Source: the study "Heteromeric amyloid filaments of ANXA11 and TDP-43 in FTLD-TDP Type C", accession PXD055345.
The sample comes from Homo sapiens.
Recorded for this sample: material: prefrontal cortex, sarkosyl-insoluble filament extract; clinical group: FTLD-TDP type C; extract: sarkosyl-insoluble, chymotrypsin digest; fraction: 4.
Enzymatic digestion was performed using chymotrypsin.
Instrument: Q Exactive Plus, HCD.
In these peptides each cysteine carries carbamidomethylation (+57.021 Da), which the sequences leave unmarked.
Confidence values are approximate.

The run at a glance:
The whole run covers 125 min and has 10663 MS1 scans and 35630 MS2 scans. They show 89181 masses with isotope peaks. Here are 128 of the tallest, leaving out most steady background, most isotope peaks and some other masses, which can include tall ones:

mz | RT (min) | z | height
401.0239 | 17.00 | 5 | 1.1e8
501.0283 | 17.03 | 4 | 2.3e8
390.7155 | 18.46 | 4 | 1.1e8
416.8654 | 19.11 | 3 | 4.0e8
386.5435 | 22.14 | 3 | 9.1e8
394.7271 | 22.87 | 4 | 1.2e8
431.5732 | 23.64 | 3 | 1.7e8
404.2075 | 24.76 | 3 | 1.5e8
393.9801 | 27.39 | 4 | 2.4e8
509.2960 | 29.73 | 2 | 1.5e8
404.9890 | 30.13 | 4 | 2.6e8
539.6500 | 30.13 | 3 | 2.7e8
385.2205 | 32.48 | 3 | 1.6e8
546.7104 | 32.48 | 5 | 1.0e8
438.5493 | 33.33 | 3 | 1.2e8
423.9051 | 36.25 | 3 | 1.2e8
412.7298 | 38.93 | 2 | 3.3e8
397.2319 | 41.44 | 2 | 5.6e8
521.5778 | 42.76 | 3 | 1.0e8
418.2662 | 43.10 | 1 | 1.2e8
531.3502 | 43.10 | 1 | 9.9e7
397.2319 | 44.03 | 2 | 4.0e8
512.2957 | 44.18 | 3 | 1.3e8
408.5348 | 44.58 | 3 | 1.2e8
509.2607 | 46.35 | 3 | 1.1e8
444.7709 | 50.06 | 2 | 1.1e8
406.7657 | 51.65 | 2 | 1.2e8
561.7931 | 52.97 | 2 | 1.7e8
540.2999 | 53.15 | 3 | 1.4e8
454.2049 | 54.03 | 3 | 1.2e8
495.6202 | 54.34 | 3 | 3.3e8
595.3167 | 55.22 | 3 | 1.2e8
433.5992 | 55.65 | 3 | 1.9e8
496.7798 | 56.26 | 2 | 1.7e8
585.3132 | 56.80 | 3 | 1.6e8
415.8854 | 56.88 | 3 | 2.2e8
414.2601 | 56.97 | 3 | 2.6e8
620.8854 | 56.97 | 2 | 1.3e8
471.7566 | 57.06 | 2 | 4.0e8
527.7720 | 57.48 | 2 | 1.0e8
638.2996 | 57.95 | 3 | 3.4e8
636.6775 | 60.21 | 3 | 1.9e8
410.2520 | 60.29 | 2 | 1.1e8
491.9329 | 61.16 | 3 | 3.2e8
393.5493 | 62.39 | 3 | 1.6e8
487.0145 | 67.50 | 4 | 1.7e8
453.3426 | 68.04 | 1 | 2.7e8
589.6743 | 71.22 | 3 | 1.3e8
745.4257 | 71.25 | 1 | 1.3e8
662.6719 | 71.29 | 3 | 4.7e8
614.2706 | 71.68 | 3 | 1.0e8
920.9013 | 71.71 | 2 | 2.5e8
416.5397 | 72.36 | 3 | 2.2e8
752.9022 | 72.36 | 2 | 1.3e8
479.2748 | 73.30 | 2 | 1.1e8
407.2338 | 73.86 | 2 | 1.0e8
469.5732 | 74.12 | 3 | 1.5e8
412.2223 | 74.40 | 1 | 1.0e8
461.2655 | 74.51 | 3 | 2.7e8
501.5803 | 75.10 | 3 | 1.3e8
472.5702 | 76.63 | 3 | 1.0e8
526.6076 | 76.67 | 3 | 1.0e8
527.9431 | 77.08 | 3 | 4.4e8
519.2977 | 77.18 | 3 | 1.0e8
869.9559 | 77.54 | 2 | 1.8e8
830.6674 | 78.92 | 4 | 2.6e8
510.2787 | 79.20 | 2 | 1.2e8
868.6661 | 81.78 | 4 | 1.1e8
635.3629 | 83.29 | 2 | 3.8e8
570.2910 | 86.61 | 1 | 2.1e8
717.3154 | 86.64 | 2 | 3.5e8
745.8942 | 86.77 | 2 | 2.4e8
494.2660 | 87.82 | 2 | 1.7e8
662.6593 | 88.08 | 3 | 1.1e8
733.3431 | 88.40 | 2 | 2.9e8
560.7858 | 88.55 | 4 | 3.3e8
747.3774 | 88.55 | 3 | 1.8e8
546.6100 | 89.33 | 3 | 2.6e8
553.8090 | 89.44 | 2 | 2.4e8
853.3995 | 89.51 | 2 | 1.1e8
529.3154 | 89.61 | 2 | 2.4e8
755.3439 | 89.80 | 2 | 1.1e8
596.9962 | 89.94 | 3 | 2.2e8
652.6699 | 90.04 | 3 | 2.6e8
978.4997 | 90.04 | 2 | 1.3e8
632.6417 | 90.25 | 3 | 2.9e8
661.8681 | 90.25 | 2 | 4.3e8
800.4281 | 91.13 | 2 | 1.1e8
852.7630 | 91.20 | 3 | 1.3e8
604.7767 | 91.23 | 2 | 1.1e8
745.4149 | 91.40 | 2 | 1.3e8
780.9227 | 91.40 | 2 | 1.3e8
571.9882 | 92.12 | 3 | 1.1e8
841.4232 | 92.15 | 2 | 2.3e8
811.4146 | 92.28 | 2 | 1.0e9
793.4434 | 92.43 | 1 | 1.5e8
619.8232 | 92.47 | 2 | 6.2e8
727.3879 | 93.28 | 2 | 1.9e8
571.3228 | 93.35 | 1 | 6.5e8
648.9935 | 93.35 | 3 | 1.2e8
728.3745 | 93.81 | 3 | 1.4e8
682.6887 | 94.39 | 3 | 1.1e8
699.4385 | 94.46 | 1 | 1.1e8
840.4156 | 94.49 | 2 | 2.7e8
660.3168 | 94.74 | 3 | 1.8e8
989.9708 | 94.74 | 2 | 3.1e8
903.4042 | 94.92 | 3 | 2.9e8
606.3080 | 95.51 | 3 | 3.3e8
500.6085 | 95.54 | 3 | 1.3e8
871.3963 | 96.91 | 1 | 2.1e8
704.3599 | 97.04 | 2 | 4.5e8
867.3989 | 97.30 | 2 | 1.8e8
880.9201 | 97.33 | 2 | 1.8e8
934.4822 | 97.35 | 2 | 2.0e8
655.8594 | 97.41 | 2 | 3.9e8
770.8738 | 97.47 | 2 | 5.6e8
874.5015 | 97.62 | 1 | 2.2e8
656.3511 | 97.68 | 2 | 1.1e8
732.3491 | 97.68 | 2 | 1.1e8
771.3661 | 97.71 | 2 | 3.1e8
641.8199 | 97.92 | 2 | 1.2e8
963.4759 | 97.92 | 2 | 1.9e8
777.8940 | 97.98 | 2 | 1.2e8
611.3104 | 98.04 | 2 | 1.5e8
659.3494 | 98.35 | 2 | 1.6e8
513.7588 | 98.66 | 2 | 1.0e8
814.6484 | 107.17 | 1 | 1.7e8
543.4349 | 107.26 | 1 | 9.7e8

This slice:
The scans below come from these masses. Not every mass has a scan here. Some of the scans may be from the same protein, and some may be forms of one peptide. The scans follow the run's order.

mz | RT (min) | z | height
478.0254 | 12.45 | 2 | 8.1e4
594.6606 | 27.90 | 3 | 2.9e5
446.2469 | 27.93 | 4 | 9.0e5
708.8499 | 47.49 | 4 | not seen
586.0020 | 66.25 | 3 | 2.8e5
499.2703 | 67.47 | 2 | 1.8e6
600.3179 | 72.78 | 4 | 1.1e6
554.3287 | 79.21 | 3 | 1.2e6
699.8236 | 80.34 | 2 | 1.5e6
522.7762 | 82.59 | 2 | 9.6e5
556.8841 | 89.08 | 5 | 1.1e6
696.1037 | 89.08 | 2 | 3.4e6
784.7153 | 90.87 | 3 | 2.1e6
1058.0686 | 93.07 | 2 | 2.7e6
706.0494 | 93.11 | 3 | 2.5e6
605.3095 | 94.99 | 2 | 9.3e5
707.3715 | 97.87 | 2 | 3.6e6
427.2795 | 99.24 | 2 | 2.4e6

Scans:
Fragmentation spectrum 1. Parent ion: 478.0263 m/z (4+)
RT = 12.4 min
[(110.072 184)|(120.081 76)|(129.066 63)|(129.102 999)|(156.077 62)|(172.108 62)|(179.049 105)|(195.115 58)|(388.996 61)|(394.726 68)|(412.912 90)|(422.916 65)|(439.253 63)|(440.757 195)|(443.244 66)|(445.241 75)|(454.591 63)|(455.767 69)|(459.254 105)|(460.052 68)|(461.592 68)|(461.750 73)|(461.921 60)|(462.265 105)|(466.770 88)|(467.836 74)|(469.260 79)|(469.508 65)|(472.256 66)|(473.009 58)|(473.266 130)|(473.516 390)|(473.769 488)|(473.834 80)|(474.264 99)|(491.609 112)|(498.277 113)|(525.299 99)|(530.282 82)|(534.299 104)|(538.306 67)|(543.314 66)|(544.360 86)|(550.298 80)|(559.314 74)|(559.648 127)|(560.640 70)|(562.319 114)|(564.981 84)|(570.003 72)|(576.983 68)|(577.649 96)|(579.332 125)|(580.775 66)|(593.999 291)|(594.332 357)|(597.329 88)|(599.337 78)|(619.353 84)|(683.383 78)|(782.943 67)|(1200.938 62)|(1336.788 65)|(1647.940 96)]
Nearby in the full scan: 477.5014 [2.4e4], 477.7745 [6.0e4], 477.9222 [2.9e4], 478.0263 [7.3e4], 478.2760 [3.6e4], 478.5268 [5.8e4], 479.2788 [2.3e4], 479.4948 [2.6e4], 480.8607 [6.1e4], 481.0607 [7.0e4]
Explained peaks:
110.072  immonium H
412.912  y10 3+
440.757  y7 2+
473.266  precursor-H2O 4+
473.516  precursor-NH3 4+
473.769  precursor-NH3 4+ 13C
498.277  y8 2+
544.360  y4
550.298  b10 2+
562.319  y9 2+
564.981  y14 3+
593.999  y15 3+
594.332  y15 3+ 13C
683.383  y11 2+
782.943  y13 2+
Assignment: KSQAKELKDAHQQRKL picked at isotope +1 [0.99]
Protein: Serine/threonine-protein kinase MRCK beta (CDC42BPB, Q9Y5S2)

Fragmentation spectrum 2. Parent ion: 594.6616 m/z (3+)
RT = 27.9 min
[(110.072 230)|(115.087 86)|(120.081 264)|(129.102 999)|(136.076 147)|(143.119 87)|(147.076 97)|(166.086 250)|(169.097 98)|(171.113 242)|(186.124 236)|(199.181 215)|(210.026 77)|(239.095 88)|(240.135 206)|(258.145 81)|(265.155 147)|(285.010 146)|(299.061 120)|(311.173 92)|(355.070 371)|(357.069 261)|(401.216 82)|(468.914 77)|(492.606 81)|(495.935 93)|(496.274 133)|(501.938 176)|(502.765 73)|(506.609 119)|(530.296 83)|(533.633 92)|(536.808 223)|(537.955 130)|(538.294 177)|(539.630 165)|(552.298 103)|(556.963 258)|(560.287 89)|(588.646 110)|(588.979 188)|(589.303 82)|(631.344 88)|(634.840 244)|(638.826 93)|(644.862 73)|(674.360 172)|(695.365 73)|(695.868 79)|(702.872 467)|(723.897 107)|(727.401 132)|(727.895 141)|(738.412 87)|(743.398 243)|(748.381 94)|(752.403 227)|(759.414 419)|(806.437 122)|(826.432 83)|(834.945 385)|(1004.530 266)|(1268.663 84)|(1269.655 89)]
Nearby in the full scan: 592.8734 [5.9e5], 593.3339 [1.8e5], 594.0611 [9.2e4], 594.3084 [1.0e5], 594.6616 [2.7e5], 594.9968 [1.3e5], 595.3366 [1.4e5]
Explained peaks:
110.072  immonium H
120.081  immonium F
143.119  a2
166.086  y1
171.113  b2
240.135  b3-H2O
258.145  b3
265.155  y2
311.173  b4-H2O
537.955  y14 3+
538.294  y14 3+ 13C
556.963  y15 3+
588.979  precursor-NH3 3+
634.840  y10 2+
695.365  b13 2+
695.868  b13 2+ 13C
727.401  y12 2+
759.414  b14 2+
806.437  y14 2+
826.432  y15-NH3 2+
834.945  y15 2+
Assignment: IGSAGKPHERVEQKVF [0.99]
Protein: Probable ATP-dependent RNA helicase DDX23 (DDX23, Q9BUQ8)

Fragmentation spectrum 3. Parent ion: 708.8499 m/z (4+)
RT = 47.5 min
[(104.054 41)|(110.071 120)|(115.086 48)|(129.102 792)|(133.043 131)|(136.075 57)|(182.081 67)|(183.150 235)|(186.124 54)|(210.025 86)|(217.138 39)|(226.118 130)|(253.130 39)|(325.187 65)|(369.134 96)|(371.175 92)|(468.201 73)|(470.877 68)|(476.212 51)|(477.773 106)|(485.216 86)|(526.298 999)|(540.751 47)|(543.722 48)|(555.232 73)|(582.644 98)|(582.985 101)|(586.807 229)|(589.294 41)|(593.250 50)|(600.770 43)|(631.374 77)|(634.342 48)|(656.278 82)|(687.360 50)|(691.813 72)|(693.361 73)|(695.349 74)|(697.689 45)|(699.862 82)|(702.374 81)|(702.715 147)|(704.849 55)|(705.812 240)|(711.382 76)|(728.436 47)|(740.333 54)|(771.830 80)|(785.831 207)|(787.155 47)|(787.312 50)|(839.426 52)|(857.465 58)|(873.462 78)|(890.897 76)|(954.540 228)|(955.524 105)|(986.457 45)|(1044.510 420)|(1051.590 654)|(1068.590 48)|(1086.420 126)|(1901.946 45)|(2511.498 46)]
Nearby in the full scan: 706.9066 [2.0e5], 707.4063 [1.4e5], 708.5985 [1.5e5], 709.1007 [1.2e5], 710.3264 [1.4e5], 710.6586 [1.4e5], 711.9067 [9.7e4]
Explained peaks:
110.071  immonium H
133.043  immonium C(cam)
226.118  int PQ
325.187  int PQV
369.134  b3
371.175  int CPI
468.201  b4
470.877  b13 3+
477.773  y8 2+
485.216  int PQVC
526.298  y9 2+
543.722  b10 2+
555.232  b5
582.644  y15 3+
631.374  y11 2+
656.278  b12 2+
695.349  int PQVCPI
702.374  y12-H2O 2+
705.812  b13 2+
711.382  y12 2+
728.436  y6
785.831  b14 2+
873.462  y15 2+
890.897  b16 2+
954.540  y8
1051.590  y9
Assignment: ACHVSCKDGAPQVCPIPPEQSKRPL picked at isotope +1 [0.90]
Protein: Serine/threonine-protein kinase MRCK beta (CDC42BPB, Q9Y5S2)

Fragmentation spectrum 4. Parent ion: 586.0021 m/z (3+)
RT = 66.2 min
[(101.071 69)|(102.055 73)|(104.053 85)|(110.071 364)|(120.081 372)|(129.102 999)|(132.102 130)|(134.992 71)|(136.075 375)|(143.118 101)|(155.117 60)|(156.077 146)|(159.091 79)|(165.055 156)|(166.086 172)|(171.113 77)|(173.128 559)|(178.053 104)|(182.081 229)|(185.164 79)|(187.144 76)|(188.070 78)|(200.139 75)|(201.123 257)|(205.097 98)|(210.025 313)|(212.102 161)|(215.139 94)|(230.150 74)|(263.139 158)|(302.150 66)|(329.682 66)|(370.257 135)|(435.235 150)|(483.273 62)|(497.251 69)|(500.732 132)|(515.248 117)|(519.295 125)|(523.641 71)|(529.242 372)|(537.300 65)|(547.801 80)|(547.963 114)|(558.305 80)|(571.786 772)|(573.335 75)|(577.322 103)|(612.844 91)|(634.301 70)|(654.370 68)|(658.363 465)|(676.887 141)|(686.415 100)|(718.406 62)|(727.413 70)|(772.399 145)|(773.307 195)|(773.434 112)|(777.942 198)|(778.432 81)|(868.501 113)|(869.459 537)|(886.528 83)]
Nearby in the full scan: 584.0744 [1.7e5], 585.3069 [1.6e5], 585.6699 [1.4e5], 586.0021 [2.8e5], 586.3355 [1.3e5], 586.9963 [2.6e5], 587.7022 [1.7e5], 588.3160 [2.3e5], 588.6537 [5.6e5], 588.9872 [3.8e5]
Explained peaks:
159.091  immonium W
173.128  a2
201.123  b2
205.097  y1
329.682  y5 2+
435.235  y7 2+
612.844  y11 2+
658.363  y5
676.887  y12 2+
718.406  y13-H2O 2+
727.413  y13 2+
772.399  y6
773.434  b8
777.942  y14 2+
869.459  y7
886.528  b9
Assignment: SITTKGGKIPNPIRSW picked at isotope +1 [0.99]
Protein: Probable ATP-dependent RNA helicase DDX23 (DDX23, Q9BUQ8)

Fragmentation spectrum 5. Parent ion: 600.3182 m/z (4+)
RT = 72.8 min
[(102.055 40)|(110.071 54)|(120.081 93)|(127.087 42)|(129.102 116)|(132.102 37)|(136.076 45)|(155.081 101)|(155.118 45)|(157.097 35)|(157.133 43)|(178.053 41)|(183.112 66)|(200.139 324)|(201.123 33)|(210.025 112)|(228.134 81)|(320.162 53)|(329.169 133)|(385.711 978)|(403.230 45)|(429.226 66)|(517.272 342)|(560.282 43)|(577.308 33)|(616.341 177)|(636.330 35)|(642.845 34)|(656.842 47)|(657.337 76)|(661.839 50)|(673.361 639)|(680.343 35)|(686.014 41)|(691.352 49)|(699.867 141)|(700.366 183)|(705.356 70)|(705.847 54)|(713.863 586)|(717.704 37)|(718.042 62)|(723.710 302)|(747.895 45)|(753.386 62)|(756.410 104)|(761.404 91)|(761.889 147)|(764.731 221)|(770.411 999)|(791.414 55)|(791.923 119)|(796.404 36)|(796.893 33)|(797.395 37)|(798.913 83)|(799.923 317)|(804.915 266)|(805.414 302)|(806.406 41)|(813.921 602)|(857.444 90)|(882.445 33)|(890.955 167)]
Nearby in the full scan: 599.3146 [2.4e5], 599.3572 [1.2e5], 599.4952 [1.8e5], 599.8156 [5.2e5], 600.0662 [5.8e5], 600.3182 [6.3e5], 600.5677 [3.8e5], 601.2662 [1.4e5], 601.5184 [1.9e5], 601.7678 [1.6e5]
Explained peaks:
102.055  immonium E
127.087  int PG-CO
129.102  int GV-CO
132.102  y1
155.081  int PG
157.097  int GV
183.112  int LS-H2O
200.139  a2
201.123  int LS
228.134  b2
385.711  y7 2+
403.230  y3
429.226  y8 2+
517.272  y4
616.341  y5
673.361  y6
705.356  b11-NH3 2+
713.863  b11 2+
723.710  y18 3+
753.386  y7-NH3
761.404  y19 3+
761.889  b12-NH3 2+
770.411  y7
804.915  b13-H2O 2+
805.414  b13-NH3 2+
813.921  b13 2+
857.444  y8
882.445  b15-NH3 2+
890.955  b15 2+
Assignment: NLQNIRLRECELSPGVNRDL picked at isotope +2 [0.99]
Protein: Serrate RNA effector molecule homolog (SRRT, Q9BXP5)

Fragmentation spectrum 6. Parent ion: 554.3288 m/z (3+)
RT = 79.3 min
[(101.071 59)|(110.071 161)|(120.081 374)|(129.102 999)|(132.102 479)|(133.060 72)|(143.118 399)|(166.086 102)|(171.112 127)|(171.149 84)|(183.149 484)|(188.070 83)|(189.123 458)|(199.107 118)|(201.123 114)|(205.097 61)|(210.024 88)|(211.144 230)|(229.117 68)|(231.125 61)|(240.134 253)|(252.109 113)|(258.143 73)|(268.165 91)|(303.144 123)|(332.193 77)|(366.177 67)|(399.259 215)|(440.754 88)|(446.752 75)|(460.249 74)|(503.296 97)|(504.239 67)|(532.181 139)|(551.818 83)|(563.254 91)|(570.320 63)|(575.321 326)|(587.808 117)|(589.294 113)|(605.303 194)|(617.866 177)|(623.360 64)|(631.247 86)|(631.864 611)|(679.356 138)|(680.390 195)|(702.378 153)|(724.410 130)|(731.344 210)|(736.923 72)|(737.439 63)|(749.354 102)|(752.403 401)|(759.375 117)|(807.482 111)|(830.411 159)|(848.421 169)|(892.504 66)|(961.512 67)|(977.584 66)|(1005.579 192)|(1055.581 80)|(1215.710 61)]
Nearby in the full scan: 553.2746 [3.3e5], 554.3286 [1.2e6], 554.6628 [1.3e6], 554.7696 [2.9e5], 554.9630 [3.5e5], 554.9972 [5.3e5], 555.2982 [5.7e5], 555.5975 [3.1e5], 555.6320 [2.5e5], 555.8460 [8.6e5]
Explained peaks:
101.071  immonium Q
132.102  y1
171.112  y2-H2O
189.123  y2
240.134  b2-H2O
258.143  b2
268.165  int PIG
399.259  y4
575.321  b10 2+
623.360  int PIQRQ
631.864  b11 2+
680.390  b12 2+
Assignment: KEPTPIQRQAIPIGL [0.90]
Protein: Probable ATP-dependent RNA helicase DDX23 (DDX23, Q9BUQ8)

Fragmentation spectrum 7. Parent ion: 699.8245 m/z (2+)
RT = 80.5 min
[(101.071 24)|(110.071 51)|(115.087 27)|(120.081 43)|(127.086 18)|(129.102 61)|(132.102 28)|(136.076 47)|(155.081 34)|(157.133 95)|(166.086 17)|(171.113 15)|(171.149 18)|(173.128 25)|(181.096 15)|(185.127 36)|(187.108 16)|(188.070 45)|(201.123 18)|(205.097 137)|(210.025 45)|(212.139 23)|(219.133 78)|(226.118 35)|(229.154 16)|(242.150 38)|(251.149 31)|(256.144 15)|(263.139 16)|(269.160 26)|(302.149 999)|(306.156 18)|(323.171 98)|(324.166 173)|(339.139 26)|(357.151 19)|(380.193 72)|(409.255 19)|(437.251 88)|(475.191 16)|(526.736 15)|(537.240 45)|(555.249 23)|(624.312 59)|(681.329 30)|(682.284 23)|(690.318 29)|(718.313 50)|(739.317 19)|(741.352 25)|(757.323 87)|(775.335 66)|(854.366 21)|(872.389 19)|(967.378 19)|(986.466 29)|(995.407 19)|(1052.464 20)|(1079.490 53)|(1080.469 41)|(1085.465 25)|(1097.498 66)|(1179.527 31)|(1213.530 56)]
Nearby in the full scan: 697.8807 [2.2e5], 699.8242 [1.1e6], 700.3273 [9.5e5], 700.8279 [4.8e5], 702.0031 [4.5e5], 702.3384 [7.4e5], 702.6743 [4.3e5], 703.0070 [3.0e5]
Explained peaks:
101.071  a2
127.086  int GP-CO
136.076  immonium Y
155.081  int GP
205.097  y1
226.118  int PQ
302.149  y2
323.171  int PPQ
339.139  b6-H2O
357.151  b6
380.193  int GPPQ
537.240  b8-H2O
555.249  b8
624.312  y5
681.329  y6
690.318  a9
718.313  b9
757.323  b10-H2O
775.335  b10
872.389  b11
1079.490  b13-H2O
1080.469  b13-NH3
1097.498  b13
Assignment: AGGGGGPTYGPPQPW [0.99]
Protein: Serrate RNA effector molecule homolog (SRRT, Q9BXP5)

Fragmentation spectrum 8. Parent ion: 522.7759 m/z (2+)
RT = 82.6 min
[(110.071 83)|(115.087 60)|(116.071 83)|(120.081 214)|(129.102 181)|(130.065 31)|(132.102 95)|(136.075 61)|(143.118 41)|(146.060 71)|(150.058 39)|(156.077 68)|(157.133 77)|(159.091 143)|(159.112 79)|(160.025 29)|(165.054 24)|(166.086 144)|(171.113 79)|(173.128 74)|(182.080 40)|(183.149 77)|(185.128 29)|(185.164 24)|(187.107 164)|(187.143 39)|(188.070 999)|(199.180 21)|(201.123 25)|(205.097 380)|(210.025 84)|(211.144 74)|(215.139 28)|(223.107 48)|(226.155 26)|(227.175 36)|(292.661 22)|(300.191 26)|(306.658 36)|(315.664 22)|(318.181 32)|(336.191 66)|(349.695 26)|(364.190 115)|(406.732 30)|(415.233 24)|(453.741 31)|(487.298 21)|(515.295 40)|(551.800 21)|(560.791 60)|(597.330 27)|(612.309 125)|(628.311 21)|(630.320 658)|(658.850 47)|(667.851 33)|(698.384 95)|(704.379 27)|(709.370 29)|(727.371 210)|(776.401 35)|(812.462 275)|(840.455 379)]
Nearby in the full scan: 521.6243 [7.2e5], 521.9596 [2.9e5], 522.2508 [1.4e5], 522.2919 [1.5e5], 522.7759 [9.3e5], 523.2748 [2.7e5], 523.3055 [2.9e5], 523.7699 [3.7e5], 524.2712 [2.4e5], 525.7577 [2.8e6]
Explained peaks:
159.091  immonium W
205.097  y1
306.658  b6-H2O 2+
315.664  b6 2+
318.181  y2
364.190  b7 2+
415.233  y3
487.298  a5
515.295  b5
612.309  b6-H2O
630.320  b6
727.371  b7
812.462  a8
840.455  b8
Assignment: GSRTLDPLW [0.85] / another sequence or form [0.15]
Protein: Serine/threonine-protein kinase MRCK beta (CDC42BPB, Q9Y5S2)

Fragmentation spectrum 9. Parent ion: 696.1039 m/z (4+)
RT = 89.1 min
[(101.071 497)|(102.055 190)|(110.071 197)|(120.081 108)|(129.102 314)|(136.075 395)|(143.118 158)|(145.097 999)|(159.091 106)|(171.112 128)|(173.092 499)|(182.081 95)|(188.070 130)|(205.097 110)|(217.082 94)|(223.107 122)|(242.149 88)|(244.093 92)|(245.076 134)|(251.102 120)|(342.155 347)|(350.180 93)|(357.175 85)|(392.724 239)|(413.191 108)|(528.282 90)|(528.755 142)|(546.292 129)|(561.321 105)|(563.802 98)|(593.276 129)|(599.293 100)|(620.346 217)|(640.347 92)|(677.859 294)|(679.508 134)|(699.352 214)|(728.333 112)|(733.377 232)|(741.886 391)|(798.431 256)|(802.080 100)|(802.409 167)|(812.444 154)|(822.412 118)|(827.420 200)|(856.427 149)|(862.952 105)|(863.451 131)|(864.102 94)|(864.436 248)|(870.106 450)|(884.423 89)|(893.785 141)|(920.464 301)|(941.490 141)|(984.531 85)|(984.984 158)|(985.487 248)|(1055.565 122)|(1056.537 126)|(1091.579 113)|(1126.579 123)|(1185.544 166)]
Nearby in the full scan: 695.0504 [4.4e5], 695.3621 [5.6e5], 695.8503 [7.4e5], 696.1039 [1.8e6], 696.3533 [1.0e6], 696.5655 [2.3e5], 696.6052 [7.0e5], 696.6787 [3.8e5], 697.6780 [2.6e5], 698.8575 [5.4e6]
Explained peaks:
101.071  immonium Q
102.055  immonium E
110.071  immonium H
143.118  int VA-CO
145.097  a2
159.091  immonium W
171.112  int VA
173.092  b2
205.097  y1
217.082  int ES
242.149  int QL
244.093  int QD
245.076  int ED
342.155  y2
350.180  b6 2+
357.175  int LQD
413.191  y3
528.282  y9 2+
528.755  b9 2+
563.802  y10 2+
593.276  b10 2+
599.293  y5
620.346  y11 2+
677.859  y12 2+
699.352  b6
728.333  y6
733.377  y13-NH3 2+
741.886  y13 2+
798.431  y14 2+
812.444  b7
827.420  y21 3+
856.427  y7
862.952  y15 2+
863.451  y15 2+ 13C
870.106  y22 3+
893.785  y23 3+
920.464  y16 2+
941.490  b8
984.531  y8
984.984  y17 2+
985.487  y17 2+ 13C
1055.565  y9
1185.544  b10
Assignment: TAQNRQLEDELQDLAAKKESVAHW picked at isotope +1 [0.99]
Protein: Serine/threonine-protein kinase MRCK beta (CDC42BPB, Q9Y5S2)

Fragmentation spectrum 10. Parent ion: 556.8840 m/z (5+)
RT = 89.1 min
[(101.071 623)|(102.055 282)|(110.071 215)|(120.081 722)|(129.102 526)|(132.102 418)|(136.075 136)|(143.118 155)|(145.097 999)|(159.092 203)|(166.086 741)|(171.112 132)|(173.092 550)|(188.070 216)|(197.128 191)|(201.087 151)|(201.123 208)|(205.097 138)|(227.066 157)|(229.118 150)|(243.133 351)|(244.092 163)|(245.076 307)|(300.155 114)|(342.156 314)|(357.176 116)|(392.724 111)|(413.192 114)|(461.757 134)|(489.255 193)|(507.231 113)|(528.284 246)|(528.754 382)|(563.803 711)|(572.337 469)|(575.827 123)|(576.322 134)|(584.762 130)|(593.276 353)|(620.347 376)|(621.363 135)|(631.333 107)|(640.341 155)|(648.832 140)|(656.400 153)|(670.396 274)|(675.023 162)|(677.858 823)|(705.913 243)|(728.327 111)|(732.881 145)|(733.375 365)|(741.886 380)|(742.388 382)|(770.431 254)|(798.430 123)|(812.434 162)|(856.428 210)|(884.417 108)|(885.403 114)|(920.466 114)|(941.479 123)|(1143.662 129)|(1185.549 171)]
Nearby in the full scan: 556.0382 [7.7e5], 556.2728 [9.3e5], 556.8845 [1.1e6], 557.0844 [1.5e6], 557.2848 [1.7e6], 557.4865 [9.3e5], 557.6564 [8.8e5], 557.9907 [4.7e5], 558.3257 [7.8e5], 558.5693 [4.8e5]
Explained peaks:
101.071  immonium Q
102.055  immonium E
110.071  immonium H
143.118  int VA-CO
145.097  a2
159.092  immonium W
171.112  int VA
173.092  b2
201.123  int DL-CO
205.097  y1
227.066  int ED-H2O
229.118  int DL
243.133  int LE
244.092  int QD
245.076  int ED
300.155  int DLA
342.156  y2
357.176  int LQD
413.192  y3
528.284  y9 2+
528.754  b9 2+
563.803  y10 2+
584.762  b10-NH3 2+
593.276  b10 2+
620.347  y11 2+
677.858  y12 2+
732.881  y13-H2O 2+
733.375  y13-NH3 2+
741.886  y13 2+
742.388  y13 2+ 13C
798.430  y14 2+
812.434  b7
856.428  y7
920.466  y16 2+
941.479  b8
1185.549  b10
Assignment: TAQNRQLEDELQDLAAKKESVAHW [0.99]
Protein: Serine/threonine-protein kinase MRCK beta (CDC42BPB, Q9Y5S2)

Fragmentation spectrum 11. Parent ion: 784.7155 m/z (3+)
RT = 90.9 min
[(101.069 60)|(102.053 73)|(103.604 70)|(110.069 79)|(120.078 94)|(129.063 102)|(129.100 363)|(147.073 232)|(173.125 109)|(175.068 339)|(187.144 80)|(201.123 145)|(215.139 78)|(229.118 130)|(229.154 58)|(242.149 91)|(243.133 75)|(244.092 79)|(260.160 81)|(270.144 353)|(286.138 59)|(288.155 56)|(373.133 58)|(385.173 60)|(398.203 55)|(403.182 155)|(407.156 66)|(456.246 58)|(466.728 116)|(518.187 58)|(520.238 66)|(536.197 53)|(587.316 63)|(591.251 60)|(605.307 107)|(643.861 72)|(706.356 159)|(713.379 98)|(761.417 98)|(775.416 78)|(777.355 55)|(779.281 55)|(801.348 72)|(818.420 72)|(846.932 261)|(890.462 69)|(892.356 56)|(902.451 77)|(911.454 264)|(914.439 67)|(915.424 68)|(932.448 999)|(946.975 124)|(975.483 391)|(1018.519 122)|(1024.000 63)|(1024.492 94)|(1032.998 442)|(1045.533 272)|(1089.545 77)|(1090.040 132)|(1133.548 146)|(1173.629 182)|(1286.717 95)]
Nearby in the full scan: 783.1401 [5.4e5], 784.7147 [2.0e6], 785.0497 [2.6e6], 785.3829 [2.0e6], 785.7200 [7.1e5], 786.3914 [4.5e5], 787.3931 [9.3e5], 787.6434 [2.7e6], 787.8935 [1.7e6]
Explained peaks:
120.078  immonium F
175.068  b2
201.123  int SL
229.118  int LD
242.149  y2-H2O
243.133  y2-NH3
244.092  int DGA
260.160  y2
270.144  b3-H2O
286.138  int LDG
288.155  b3
373.133  int DGAE
385.173  b4-H2O
403.182  b4
407.156  int GSFD
456.246  int PETK
466.728  y8 2+
587.316  y10 2+
605.307  y5
643.861  y11 2+
706.356  y6
818.420  y14 2+
846.932  y15 2+
902.451  y16-H2O 2+
911.454  y16 2+
914.439  y8-H2O
915.424  y8-NH3
932.448  y8
946.975  y17 2+
975.483  y18 2+
1024.000  y19-H2O 2+
1024.492  y19-NH3 2+
1032.998  y19 2+
1045.533  y9
1089.545  y20 2+
1090.040  y20 2+ 13C
1173.629  y10
1286.717  y11
Assignment: SSLDGAEGSFDIKLPETKGCQL [0.99]
Protein: Serine/threonine-protein kinase MRCK beta (CDC42BPB, Q9Y5S2)

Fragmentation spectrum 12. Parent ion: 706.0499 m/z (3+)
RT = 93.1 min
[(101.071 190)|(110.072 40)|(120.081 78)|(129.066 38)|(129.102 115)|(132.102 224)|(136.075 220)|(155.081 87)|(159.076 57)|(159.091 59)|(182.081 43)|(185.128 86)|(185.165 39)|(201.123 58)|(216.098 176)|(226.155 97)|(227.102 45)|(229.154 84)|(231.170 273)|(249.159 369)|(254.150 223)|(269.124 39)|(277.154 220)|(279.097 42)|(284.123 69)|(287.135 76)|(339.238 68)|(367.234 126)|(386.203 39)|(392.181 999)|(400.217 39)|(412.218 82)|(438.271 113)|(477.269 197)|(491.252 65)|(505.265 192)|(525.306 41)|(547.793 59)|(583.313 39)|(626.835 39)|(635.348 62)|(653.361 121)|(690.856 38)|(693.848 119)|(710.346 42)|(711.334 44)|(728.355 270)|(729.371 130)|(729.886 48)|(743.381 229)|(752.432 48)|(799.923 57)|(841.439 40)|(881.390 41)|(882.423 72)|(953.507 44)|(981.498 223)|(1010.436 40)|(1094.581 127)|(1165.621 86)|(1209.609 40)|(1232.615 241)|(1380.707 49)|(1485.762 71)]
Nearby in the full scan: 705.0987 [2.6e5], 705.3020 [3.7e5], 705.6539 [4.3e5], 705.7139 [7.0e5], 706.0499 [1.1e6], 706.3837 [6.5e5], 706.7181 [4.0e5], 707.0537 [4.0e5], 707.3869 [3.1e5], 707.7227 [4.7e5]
Explained peaks:
101.071  immonium Q
132.102  y1
136.075  immonium Y
155.081  int PG
159.076  int AS
185.128  int IA
216.098  int SQ
227.102  int PE
231.170  y2
249.159  a2
254.150  int PGV
269.124  int ASQ-H2O
277.154  b2
279.097  int YD
284.123  int PEG
287.135  int ASQ
367.234  int PGVI
386.203  int ASQV
392.181  b3
400.217  int IASQ
412.218  int PEGK
438.271  int PGVIA
477.269  a4
505.265  b4
525.306  int PGVIAS
693.848  b13 2+
743.381  b14 2+
799.923  b15 2+
1232.615  b11
1485.762  b14
Assignment: LYDLPEGKSTQPGVIASQVL picked at isotope +1 [0.90]
Protein: Serine/threonine-protein kinase MRCK beta (CDC42BPB, Q9Y5S2)

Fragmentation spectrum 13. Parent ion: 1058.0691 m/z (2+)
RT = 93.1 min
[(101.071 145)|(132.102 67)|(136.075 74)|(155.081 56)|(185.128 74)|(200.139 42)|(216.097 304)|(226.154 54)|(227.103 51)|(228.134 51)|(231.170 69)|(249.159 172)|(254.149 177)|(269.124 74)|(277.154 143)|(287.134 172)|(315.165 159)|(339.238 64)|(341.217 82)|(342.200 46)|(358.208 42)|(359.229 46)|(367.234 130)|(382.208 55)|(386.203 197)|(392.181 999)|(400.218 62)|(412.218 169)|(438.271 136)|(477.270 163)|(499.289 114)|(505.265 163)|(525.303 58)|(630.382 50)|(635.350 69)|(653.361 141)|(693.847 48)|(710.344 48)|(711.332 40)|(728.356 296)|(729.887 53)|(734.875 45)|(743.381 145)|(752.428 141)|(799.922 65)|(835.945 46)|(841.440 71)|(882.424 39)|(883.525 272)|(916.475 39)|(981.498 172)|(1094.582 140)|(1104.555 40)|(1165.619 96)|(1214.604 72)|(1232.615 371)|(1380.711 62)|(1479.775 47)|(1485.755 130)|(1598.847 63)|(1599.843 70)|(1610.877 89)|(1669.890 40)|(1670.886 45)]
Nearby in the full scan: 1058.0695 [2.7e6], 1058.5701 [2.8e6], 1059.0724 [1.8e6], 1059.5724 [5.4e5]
Explained peaks:
101.071  immonium Q
132.102  y1
136.075  immonium Y
155.081  int PG
185.128  int IA
200.139  int QV-CO
216.097  int SQ
227.103  int PE
228.134  int QV
231.170  y2
249.159  a2
254.149  int PGV
269.124  int ASQ-H2O
277.154  b2
287.134  int ASQ
315.165  int EGK
341.217  y3-H2O
342.200  y3-NH3
359.229  y3
367.234  int PGVI
382.208  int QPGV
386.203  int ASQV
392.181  b3
400.218  int IASQ
412.218  int PEGK
438.271  int PGVIA
477.270  a4
499.289  y5-H2O
505.265  b4
525.303  int PGVIAS
630.382  y6
693.847  b13 2+
734.875  b14-NH3 2+
743.381  b14 2+
799.922  b15 2+
883.525  y9
916.475  b8
1104.555  b10
1214.604  b11-H2O
1232.615  b11
1485.755  b14
1598.847  b15
1599.843  b15 13C
1610.877  y16
1669.890  b16
1670.886  b16 13C
Assignment: LYDLPEGKSTQPGVIASQVL [0.99]
Protein: Serine/threonine-protein kinase MRCK beta (CDC42BPB, Q9Y5S2)

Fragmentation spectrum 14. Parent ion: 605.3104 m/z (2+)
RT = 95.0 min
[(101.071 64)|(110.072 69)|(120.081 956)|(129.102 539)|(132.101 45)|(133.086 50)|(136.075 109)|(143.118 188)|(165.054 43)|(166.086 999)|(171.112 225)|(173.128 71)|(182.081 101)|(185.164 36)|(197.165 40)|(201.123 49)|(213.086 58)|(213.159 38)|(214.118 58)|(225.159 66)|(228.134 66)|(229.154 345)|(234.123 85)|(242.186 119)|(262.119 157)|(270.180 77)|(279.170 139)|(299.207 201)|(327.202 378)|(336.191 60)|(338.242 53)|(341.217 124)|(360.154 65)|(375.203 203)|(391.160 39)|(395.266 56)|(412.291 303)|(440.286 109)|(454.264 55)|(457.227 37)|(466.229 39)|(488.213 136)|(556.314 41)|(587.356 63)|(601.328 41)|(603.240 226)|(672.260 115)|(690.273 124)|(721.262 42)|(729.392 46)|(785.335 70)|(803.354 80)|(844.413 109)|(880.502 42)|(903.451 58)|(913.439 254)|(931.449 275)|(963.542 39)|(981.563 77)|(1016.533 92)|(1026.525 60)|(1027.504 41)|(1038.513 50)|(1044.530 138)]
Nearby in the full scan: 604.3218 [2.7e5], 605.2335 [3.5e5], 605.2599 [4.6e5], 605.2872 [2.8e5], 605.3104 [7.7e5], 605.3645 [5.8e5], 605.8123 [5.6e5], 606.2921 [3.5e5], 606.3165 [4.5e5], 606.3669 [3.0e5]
Explained peaks:
101.071  immonium Q
120.081  immonium F
166.086  y1
225.159  b2-NH3
242.186  b2
279.170  y2
360.154  int PDF
391.160  int DFQ
454.264  b4
457.227  b8-H2O 2+
466.229  b8 2+
488.213  int PDFQ
601.328  b5
603.240  int PDFQD
690.273  int PDFQDS
729.392  b6
844.413  b7
903.451  a8
913.439  b8-H2O
931.449  b8
1016.533  a9
1026.525  b9-H2O
1027.504  b9-NH3
1044.530  b9
Assignment: KLPDFQDSIF [0.99]
Protein: Serine/threonine-protein kinase MRCK beta (CDC42BPB, Q9Y5S2)

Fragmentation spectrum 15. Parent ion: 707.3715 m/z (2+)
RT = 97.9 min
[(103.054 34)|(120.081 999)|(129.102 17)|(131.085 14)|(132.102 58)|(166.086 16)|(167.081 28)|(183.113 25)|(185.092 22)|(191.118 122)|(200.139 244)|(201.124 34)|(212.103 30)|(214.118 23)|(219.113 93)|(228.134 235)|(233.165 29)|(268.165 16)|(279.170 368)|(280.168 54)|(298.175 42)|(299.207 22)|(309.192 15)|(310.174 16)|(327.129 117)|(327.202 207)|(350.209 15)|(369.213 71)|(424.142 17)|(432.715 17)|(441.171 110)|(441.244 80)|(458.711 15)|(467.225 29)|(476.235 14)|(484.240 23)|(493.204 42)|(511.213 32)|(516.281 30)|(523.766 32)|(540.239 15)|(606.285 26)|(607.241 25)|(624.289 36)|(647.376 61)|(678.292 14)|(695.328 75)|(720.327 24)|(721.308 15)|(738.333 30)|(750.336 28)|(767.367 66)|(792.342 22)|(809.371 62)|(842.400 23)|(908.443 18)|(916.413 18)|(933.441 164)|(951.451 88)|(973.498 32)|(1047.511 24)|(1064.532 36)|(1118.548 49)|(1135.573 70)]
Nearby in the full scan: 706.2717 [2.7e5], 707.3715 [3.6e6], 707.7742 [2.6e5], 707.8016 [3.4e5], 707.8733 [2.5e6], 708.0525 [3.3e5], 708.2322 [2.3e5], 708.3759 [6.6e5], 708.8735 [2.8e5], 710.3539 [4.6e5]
Explained peaks:
120.081  immonium F
132.102  y1
167.081  int PS-H2O
183.113  int SL-H2O
185.092  int PS
191.118  int AF-CO
200.139  a2
201.124  int SL
212.103  int NP
214.118  int VN
219.113  int AF
228.134  b2
279.170  y2
298.175  int PSL
299.207  a3
309.192  b3-H2O
310.174  b3-NH3
327.129  int PND
327.202  b3
350.209  y3
369.213  int PSLA
441.171  int NPND
441.244  b4
511.213  int PNDPS
516.281  int PSLAF
647.376  y6
750.336  b7-NH3
767.367  b7
933.441  b9-H2O
951.451  b9
973.498  y9
1047.511  b10-NH3
1064.532  b10
1118.548  b11-NH3
1135.573  b11
Assignment: NLVNPNDPSLAFL [0.99]
Protein: Serine/threonine-protein kinase MRCK beta (CDC42BPB, Q9Y5S2)

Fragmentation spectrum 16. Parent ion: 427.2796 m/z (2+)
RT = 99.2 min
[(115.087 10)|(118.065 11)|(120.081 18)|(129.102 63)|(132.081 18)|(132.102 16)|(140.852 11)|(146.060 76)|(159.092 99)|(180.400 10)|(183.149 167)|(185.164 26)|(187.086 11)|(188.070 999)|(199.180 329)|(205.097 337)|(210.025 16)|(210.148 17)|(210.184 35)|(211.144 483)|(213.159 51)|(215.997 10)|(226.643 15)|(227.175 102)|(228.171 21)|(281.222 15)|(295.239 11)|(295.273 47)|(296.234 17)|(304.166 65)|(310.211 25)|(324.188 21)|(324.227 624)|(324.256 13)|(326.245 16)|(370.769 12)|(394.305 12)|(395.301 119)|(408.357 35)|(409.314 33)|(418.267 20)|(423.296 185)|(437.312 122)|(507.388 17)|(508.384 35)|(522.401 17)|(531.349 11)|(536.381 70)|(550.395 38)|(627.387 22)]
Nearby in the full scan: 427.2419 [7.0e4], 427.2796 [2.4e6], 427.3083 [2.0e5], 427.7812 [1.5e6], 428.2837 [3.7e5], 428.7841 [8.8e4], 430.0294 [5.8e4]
Explained peaks:
159.092  immonium W
187.086  y1-H2O
199.180  a2
205.097  y1
227.175  b2
296.234  a3
304.166  y2
324.227  b3
326.245  int LLV
409.314  a4
423.296  int PLLV
437.312  b4
522.401  a5
550.395  b5
627.387  y5
Assignment: LIPLLVW [0.85] / another sequence or form [0.15]
Protein: Probable ATP-dependent RNA helicase DDX23 (DDX23, Q9BUQ8)

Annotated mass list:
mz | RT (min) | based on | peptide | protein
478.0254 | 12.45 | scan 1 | KSQAKELKDAHQQRKL picked at isotope +1 | CDC42BPB
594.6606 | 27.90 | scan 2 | IGSAGKPHERVEQKVF | DDX23
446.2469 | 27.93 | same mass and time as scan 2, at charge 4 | IGSAGKPHERVEQKVF | DDX23
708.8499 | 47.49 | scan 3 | ACHVSCKDGAPQVCPIPPEQSKRPL picked at isotope +1 | CDC42BPB
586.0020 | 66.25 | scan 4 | SITTKGGKIPNPIRSW picked at isotope +1 | DDX23
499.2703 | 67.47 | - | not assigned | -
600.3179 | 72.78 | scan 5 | NLQNIRLRECELSPGVNRDL picked at isotope +2 | SRRT
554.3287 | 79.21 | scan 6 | KEPTPIQRQAIPIGL | DDX23
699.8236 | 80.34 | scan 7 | AGGGGGPTYGPPQPW | SRRT
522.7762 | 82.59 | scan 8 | GSRTLDPLW | CDC42BPB
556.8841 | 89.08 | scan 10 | TAQNRQLEDELQDLAAKKESVAHW | CDC42BPB
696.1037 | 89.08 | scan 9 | TAQNRQLEDELQDLAAKKESVAHW picked at isotope +1 | CDC42BPB
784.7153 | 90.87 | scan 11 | SSLDGAEGSFDIKLPETKGCQL | CDC42BPB
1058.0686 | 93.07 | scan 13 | LYDLPEGKSTQPGVIASQVL | CDC42BPB
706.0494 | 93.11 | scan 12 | LYDLPEGKSTQPGVIASQVL picked at isotope +1 | CDC42BPB
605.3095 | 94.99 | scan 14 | KLPDFQDSIF | CDC42BPB
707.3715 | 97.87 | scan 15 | NLVNPNDPSLAFL | CDC42BPB
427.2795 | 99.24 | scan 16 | LIPLLVW | DDX23

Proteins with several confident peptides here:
- Scans 1, 3, 8, 9, 10, 11, 12, 13, 14 and 15: 8 peptides of Serine/threonine-protein kinase MRCK beta (CDC42BPB, Q9Y5S2). These scans cover residues 557-572, 791-814, 855-863, 943-952, 1062-1086, 1128-1147, 1309-1330 and 1407-1419 of its 1711 residues.
- Scans 2, 4, 6 and 16: 4 peptides of Probable ATP-dependent RNA helicase DDX23 (DDX23, Q9BUQ8). These scans cover residues 378-393, 412-426, 446-452 and 629-644 of its 820 residues.
- Scans 5 and 7: 2 peptides of Serrate RNA effector molecule homolog (SRRT, Q9BXP5). These scans cover residues 101-115 and 481-500 of its 876 residues.